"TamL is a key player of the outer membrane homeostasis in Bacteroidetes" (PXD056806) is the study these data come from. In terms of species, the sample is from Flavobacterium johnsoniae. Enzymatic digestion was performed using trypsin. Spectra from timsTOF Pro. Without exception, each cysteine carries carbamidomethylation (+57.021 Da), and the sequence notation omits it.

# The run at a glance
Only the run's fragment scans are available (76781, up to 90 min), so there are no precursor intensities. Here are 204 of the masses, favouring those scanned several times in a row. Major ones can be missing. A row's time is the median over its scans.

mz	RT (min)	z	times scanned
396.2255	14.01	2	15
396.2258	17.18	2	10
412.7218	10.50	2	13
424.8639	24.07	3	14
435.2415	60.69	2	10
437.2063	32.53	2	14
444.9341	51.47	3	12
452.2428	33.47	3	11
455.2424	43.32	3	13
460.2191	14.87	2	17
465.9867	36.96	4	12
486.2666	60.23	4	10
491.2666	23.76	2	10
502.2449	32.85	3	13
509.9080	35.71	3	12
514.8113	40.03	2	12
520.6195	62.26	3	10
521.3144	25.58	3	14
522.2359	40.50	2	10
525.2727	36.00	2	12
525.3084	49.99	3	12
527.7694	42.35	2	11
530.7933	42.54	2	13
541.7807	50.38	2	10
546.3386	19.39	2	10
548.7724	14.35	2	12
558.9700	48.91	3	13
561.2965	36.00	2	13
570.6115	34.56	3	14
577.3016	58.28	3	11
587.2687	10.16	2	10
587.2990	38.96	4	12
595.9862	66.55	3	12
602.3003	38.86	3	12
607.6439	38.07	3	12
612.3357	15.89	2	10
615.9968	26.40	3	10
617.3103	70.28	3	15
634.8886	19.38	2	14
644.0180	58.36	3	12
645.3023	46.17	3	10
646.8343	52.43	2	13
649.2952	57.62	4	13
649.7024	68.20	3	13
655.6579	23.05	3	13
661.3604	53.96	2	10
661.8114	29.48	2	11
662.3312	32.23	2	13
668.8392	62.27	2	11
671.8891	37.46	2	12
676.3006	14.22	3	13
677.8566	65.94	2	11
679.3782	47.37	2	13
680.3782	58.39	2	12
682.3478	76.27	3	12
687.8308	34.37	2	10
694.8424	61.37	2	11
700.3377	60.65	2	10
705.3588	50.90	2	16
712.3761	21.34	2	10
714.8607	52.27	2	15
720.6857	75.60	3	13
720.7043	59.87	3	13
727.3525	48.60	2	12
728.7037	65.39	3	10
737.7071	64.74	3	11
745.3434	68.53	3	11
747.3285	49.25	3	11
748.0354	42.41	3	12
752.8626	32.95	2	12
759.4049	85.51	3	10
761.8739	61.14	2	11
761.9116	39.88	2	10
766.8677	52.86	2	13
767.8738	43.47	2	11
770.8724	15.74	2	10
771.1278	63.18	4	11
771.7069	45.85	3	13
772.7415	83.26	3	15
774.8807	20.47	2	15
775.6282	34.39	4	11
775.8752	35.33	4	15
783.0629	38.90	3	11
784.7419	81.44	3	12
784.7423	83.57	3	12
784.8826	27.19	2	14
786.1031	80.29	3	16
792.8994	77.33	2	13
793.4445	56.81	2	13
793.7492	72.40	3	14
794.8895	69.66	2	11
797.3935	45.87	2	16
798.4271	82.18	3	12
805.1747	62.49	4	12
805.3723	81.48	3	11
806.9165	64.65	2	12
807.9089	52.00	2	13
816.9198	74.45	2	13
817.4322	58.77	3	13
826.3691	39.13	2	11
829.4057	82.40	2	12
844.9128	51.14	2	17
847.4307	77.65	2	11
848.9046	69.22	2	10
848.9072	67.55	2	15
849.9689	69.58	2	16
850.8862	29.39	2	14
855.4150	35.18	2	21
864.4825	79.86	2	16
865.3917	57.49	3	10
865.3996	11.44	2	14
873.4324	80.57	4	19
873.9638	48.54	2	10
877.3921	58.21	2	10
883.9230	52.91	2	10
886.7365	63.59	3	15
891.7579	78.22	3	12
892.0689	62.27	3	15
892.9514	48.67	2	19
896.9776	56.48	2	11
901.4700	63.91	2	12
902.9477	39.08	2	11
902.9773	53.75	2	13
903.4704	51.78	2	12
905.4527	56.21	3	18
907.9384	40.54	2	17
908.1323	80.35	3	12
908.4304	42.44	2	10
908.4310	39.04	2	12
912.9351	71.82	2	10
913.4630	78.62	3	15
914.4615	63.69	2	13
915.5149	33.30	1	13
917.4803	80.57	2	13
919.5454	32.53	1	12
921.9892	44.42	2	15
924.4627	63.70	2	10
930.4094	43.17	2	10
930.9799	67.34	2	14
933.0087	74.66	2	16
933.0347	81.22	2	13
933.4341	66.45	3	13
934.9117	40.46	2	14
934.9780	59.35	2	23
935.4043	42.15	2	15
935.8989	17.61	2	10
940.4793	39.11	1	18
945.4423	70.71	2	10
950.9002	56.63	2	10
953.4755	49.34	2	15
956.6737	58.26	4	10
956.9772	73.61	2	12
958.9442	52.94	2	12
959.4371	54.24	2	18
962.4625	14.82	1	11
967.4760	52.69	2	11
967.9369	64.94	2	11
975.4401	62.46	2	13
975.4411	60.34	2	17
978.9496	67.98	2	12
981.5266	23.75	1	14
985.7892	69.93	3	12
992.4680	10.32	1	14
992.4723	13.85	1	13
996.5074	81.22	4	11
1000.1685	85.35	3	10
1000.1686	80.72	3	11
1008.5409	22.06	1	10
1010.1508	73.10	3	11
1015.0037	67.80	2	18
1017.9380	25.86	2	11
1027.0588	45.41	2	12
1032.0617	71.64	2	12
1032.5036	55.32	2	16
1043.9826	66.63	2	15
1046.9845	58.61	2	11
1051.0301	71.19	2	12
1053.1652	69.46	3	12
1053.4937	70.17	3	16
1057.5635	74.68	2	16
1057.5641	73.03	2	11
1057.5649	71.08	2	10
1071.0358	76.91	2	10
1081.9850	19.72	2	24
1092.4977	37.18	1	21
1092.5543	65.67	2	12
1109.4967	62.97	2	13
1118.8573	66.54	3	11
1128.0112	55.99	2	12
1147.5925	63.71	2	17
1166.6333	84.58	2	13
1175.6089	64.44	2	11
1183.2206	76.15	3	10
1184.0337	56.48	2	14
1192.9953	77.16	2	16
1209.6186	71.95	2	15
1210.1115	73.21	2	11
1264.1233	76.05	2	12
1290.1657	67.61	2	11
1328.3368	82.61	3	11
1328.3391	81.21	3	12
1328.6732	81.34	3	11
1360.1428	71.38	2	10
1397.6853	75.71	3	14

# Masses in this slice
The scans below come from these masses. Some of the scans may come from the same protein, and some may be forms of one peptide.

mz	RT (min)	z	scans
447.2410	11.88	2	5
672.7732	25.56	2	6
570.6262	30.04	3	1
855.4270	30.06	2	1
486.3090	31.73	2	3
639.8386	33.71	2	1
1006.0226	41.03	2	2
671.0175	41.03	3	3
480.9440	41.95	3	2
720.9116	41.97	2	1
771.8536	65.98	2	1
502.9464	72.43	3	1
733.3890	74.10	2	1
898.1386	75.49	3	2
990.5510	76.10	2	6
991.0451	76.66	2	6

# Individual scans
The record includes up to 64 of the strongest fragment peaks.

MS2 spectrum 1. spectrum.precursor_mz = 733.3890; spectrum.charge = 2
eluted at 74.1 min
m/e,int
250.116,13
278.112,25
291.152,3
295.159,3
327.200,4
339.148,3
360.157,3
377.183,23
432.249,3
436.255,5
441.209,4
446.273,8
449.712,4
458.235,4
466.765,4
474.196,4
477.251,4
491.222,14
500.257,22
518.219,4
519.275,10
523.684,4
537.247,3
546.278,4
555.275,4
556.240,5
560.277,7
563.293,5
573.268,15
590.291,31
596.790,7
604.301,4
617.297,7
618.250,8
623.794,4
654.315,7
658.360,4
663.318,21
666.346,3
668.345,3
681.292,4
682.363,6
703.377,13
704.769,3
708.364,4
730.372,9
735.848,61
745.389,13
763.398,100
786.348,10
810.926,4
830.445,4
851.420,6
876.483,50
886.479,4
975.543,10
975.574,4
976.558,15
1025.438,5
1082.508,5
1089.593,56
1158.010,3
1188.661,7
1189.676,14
Leading candidate: NYVNVLPFSN[+0.9840]GIK - highly likely
Annotated peaks: 763.398: y7, 1089.593: y10, 876.483: y8, 590.291: b5, 278.112: b2, 377.183: b3, 573.268: b5-NH3, 491.222: b4, 703.377: b6, 745.389: y7-H2O, 250.116: a2, 519.275: y5, 975.543: y9, 1188.661: y11, 474.196: b4-NH3, 327.200: internal NVL, 432.249: y4, 666.346: y6, 360.157: b3-NH3

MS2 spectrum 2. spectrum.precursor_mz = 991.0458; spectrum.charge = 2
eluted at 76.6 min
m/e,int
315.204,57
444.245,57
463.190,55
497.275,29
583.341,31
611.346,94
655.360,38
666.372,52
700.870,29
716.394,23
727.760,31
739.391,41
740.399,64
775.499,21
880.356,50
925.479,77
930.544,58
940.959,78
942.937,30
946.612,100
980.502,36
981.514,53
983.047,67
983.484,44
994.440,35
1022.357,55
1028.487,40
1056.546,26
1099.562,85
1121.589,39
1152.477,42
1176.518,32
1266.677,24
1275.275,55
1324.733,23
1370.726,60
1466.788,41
Leading candidate: no peptide assigned

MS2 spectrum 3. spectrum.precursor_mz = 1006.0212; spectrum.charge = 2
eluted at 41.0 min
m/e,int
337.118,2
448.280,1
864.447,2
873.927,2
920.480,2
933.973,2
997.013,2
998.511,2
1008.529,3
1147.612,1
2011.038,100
Leading candidate: TATVTFDKTVQNQESLTK - about even
Annotated peaks: 2011.038: prec, 873.927: b16-NH3(2+), 997.013: prec-H2O(2+), 864.447: b8, 1147.612: y10, 448.280: y4

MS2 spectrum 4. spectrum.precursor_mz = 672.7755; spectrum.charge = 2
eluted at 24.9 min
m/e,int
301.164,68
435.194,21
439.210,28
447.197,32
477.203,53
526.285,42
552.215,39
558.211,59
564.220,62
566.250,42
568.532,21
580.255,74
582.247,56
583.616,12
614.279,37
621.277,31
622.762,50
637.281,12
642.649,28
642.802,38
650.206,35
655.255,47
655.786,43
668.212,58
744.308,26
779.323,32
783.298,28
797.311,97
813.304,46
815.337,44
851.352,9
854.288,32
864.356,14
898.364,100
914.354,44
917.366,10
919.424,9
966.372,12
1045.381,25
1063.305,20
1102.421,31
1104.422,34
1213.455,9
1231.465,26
Leading candidate: IEGM[+15.9949]TCAMGCAK - almost certain
Annotated peaks: 898.364: y8, 797.311: y7, 566.250: y5, 447.197: b4, 779.323: b7, 1102.421: y10, 1231.465: y11, 1045.381: y9, 435.194: y4, 637.281: y6, 1213.455: y11-H2O

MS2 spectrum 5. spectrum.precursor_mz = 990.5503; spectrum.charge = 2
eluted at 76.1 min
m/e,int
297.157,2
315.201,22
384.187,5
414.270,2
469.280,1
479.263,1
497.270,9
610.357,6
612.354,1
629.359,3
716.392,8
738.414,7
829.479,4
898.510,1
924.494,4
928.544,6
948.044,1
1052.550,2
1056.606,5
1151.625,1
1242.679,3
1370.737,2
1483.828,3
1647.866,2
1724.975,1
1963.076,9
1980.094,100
Leading candidate: SPAQILQWQVLSNTVPAK - almost certain
Annotated peaks: 1980.094: prec, 315.201: y3, 497.270: b5, 716.392: y7, 738.414: b7, 928.544: y9, 610.357: b6, 1056.606: y10, 384.187: b4, 924.494: b8, 829.479: y8, 1242.679: y11, 1483.828: y13, 629.359: y6, 414.270: y4, 297.157: internal PAQ, 1370.737: y12, 1647.866: b15-H2O, 1052.550: b9, 1151.625: b10, 479.263: b5-H2O, 898.510: y16(2+), 1724.975: y15

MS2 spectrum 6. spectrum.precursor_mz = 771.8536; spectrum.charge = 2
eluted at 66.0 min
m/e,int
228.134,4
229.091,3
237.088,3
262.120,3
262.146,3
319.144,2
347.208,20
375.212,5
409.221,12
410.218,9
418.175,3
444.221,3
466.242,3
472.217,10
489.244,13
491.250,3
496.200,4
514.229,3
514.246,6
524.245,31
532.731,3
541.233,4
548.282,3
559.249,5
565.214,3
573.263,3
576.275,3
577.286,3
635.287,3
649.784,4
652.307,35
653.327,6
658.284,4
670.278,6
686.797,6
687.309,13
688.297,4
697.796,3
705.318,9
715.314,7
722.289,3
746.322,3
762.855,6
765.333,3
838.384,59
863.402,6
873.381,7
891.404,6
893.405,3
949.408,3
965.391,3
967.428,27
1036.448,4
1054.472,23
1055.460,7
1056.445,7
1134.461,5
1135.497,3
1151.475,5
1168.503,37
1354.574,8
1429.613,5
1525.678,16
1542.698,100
Leading candidate: not identified

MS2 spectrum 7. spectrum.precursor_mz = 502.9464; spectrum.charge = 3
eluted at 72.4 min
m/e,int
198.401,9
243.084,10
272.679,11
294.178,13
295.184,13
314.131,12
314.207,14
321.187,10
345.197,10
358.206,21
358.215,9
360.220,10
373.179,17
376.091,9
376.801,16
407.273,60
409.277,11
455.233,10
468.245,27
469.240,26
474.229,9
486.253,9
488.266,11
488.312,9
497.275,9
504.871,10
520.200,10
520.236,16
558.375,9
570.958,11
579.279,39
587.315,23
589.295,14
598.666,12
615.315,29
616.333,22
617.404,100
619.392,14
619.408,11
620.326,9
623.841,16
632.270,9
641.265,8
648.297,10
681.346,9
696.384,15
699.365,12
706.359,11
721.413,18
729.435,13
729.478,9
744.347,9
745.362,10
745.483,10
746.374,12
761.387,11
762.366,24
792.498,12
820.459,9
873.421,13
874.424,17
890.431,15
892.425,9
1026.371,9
Leading candidate: EIKDFEQIPLFK - highly likely
Annotated peaks: 617.404: y5, 407.273: y3, 615.315: b5-H2O, 468.245: b4-H2O, 762.366: b6, 373.179: b6-NH3(2+), 623.841: y10-H2O(2+), 890.431: b7, 294.178: y2, 744.347: b6-H2O, 358.215: internal PLF, 497.275: prec-NH3(3+), 486.253: b4

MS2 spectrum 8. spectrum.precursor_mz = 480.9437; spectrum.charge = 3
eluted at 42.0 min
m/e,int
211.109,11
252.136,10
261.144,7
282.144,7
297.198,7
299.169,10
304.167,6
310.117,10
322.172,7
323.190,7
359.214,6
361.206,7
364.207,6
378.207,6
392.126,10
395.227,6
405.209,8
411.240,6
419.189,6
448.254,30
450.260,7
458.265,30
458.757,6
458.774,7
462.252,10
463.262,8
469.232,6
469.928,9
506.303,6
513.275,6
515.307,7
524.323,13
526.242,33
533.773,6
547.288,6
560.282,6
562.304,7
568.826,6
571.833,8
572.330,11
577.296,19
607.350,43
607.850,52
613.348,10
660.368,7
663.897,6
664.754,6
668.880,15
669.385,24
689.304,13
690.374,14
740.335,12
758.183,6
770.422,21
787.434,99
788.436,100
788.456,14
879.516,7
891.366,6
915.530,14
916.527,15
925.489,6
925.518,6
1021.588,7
Leading candidate: NLANIKPLETTAR - almost certain
Annotated peaks: 788.436: y7 iso1, 787.434: y7, 607.850: y11(2+) iso1, 607.350: y11(2+), 448.254: y4, 458.265: y8(2+), 577.296: y5, 916.527: y8 iso1, 690.374: y6, 915.530: y8, 572.330: y10(2+) iso1, 211.109: b2-NH3, 299.169: b3, 571.833: y10(2+), 282.144: b3-NH3, 663.897: y12(2+), 506.303: y9-NH3(2+)

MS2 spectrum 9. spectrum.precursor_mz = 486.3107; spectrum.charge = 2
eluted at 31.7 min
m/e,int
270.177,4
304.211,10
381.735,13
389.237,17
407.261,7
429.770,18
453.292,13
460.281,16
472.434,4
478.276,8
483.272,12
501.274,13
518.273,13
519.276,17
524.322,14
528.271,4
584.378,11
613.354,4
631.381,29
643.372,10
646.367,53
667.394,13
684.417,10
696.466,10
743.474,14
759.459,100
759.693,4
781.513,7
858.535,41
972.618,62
Leading candidate: IVLKELEK - almost certain
Annotated peaks: 759.459: y6, 646.367: y5, 858.535: y7, 429.770: y7(2+), 389.237: y3, 518.273: y4, 696.466: b6

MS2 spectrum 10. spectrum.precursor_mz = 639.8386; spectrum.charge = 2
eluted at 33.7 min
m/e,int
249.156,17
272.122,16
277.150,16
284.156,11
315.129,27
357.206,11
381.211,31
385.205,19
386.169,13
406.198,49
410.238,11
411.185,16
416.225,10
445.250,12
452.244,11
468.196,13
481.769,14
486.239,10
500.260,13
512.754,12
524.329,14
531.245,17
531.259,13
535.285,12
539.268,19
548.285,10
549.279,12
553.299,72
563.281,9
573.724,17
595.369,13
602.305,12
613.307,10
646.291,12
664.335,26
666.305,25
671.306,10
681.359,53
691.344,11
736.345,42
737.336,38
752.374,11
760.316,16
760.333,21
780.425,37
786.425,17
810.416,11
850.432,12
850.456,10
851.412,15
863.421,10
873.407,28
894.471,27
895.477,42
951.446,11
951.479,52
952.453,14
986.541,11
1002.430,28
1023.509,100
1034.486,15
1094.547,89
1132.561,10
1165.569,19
Leading candidate: IAAENVQTASFK - almost certain
Annotated peaks: 1023.509: y9, 1094.547: y10, 553.299: y5, 681.359: y6, 780.425: y7, 381.211: y3, 315.129: internal AEN, 894.471: y8, 664.335: y6-NH3, 385.205: b4, 539.268: y10-NH3(2+), 1165.569: y11, 272.122: internal AAE, 277.150: y2-NH3, 386.169: internal AAEN, 535.285: y5-H2O, 452.244: y4, 1132.561: b11

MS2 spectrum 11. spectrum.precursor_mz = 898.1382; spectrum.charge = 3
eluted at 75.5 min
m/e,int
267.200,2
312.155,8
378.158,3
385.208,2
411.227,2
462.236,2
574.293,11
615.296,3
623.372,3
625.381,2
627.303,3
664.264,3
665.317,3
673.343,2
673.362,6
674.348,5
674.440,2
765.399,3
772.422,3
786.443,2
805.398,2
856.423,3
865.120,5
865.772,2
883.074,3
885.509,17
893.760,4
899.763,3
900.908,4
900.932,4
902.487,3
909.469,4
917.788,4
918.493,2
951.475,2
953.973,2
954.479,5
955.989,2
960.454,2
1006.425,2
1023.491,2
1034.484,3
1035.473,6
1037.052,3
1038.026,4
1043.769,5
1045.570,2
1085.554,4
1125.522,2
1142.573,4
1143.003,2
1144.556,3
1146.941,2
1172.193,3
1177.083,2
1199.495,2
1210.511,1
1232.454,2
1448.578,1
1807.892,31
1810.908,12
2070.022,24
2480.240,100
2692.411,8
Leading candidate: VIPVDVYVPGCPPRPEQIVDGVMR - about even
Annotated peaks: 2480.240: y22, 1807.892: y16, 2070.022: y18, 885.509: b8, 312.155: internal PVD, 954.479: y17(2+) iso1, 1142.573: y20(2+), 623.372: b6, 665.317: internal PGCPPR, 411.227: internal PVDV, 385.208: internal IVDG, 953.973: y17(2+), 786.443: b7

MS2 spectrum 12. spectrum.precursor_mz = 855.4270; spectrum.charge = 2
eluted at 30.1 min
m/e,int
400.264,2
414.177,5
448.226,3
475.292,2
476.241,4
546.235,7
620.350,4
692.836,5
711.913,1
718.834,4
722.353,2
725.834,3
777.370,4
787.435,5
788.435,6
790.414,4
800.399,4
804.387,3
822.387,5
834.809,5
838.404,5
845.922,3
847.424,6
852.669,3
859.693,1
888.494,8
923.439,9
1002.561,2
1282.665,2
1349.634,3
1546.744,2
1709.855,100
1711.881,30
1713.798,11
Leading candidate: MGDKNYITPTNNTIK - highly likely
Annotated peaks: 1709.855: prec, 923.439: b8, 888.494: y8, 546.235: b5, 822.387: b7, 414.177: b4-H2O, 787.435: y7, 725.834: b13(2+), 804.387: b7-H2O, 1349.634: b12, 475.292: y4, 1546.744: b14-NH3

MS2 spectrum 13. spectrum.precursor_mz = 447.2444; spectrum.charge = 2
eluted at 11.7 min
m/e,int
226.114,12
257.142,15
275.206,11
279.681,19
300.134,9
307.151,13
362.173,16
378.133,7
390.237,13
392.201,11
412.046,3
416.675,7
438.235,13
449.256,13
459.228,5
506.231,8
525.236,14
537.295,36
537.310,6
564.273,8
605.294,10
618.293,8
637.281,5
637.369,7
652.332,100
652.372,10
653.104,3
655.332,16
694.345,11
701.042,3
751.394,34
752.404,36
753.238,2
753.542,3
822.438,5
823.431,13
Leading candidate: AAVDFDKK - highly likely
Annotated peaks: 652.332: y5, 751.394: y6, 362.173: internal VDF, 438.235: prec-H2O(2+), 390.237: y3, 275.206: y2, 378.133: internal DFD, 537.310: y4, 822.438: y7

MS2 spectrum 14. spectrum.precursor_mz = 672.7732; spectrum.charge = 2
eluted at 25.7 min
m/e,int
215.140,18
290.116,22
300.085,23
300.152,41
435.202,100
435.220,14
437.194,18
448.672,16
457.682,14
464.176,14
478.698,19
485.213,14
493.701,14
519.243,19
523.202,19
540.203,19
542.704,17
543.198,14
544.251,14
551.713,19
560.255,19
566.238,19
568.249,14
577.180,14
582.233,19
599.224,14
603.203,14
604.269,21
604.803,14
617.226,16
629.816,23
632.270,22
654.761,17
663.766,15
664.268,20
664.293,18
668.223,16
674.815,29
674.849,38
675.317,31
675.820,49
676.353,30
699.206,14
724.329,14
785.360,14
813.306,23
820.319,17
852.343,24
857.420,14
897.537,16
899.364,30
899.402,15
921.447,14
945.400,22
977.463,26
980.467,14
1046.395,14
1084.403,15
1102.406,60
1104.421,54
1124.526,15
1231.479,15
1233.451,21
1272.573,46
The same precursor as scan 4. A modification may sit on another residue here, which would move the fragments between the two sites. The peaks in common include scan 4's y4, y10 and y11.
Leading candidate: IEGMTCAM[+15.9949]GCAK - highly likely
Annotated peaks: 435.202: y4, 1102.406: y10, 300.152: b3, 813.306: y7, 290.116: internal GMT, 664.268: prec-NH3(2+), 551.713: y10(2+), 582.233: y5, 523.202: y9(2+), 215.140: a2, 542.704: y10-H2O(2+), 448.672: y8-H2O(2+), 1084.403: y10-H2O, 1231.479: y11, 663.766: prec-H2O(2+), 543.198: y10-NH3(2+), 457.682: y8(2+)

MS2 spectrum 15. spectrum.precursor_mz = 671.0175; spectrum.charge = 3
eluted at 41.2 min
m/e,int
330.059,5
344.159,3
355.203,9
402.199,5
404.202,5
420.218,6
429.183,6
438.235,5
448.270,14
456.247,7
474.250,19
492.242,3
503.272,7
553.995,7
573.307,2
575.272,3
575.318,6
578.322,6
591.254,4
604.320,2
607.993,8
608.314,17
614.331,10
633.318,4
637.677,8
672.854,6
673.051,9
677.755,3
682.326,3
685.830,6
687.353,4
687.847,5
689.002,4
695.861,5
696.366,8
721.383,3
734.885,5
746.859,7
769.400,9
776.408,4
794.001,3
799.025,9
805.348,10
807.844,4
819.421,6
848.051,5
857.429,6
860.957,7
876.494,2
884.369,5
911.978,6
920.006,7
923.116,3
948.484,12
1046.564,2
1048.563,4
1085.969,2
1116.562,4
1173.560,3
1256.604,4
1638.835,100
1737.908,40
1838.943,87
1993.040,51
Leading candidate: TATVTFDKTVQNQESLTK - highly likely
Annotated peaks: 1638.835: y14, 1838.943: y16, 1737.908: y15, 474.250: b5, 448.270: y4, 948.484: b9-NH3, 355.203: b4-H2O, 769.400: y13(2+), 696.366: y12(2+) iso1, 860.957: y15-NH3(2+), 456.247: b5-H2O, 819.421: y7, 695.861: y12(2+), 687.353: y12-NH3(2+), 492.242: internal TFDK, 1046.564: y9

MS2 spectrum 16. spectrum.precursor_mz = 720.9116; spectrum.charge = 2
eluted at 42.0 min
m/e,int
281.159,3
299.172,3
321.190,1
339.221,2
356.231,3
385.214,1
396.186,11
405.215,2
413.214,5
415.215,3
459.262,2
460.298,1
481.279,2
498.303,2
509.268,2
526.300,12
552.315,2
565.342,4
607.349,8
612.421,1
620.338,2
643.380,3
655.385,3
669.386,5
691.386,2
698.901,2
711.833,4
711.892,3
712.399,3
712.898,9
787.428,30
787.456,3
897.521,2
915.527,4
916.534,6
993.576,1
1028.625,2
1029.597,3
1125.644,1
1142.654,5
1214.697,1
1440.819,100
The same neutral mass as scan 8, at another charge and at about the same time. The peaks in common include scan 8's b3, y7, y8 and y11(2+).
Leading candidate: NLANIKPLETTAR - almost certain
Annotated peaks: 1440.819: prec, 787.428: y7, 526.300: b5, 396.186: b4-NH3, 607.349: y11(2+), 1142.654: y10, 413.214: b4, 915.527: y8, 356.231: internal NIK, 299.172: b3, 281.159: b3-H2O, 655.385: y12-NH3(2+), 712.399: prec-NH3(2+), 498.303: a5, 897.521: y8-H2O, 509.268: b5-NH3, 1028.625: y9, 993.576: b9, 385.214: y7-H2O(2+)

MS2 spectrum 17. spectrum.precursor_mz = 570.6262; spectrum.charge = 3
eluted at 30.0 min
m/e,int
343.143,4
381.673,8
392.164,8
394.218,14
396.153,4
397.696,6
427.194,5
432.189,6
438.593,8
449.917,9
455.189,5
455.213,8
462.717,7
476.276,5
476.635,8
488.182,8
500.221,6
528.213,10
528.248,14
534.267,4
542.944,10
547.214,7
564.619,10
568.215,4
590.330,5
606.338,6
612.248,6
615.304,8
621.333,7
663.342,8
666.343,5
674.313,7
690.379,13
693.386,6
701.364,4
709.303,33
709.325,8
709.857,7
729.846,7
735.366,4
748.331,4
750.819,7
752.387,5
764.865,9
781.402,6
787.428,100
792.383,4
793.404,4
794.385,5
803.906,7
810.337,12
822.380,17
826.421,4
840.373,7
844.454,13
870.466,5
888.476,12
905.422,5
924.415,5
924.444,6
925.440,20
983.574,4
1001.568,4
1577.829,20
Same neutral mass as scan 12, at another charge and at about the same time. The peaks in common include that scan's b7, y7 and y8.
Leading candidate: MGDKNYITPTNNTIK - highly likely
Annotated peaks: 787.428: y7, 709.303: b6, 822.380: b7, 394.218: y7(2+), 690.379: y6, 888.476: y8, 564.619: prec-H2O(3+), 432.189: b4, 781.402: y14-NH3(2+), 905.422: b8-H2O, 752.387: y13-H2O(2+), 427.194: internal PTNN, 794.385: a7, 870.466: y8-H2O, 1001.568: y9

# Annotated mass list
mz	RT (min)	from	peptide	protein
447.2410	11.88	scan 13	AAVDFDKK	fjo10
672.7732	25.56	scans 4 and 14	IEGM[+15.9949]TCAMGCAK	fjo10
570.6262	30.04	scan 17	MGDKNYITPTNNTIK	Acriflavin resistance protein (A5FBY4)
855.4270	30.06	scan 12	MGDKNYITPTNNTIK	Acriflavin resistance protein (A5FBY4)
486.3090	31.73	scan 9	IVLKELEK	Acriflavin resistance protein (A5FBY4)
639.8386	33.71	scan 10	IAAENVQTASFK	fjo10
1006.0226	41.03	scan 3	TATVTFDKTVQNQESLTK (uncertain)	fjo10, if the peptide is right
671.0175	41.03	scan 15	TATVTFDKTVQNQESLTK	fjo10
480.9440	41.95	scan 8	NLANIKPLETTAR	fjo10
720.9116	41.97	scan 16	NLANIKPLETTAR	fjo10
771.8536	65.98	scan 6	unassigned	-
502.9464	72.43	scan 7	EIKDFEQIPLFK	Acriflavin resistance protein (A5FBY4)
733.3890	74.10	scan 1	NYVNVLPFSN[+0.9840]GIK	Acriflavin resistance protein (A5FBY4)
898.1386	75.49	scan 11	VIPVDVYVPGCPPRPEQIVDGVMR (uncertain)	nuoB, if the peptide is right
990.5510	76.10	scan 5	SPAQILQWQVLSNTVPAK	CSN3 of Bos taurus, a contaminant
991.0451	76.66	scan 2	unassigned	-

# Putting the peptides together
- Scans 1, 7, 9, 12 and 17: 4 peptides of Acriflavin resistance protein (Fjoh_4285, A5FBY4). These scans cover residues 66-78, 221-247 and 617-624 of its 1095 residues.
- Scans 4, 8, 10, 13, 14, 15 and 16: 5 peptides of Fjo10 (fjo10, Q9EZL5). These scans cover residues 27-39, 44-67 and 82-107 of its 125 residues. Scan 3 may belong here too.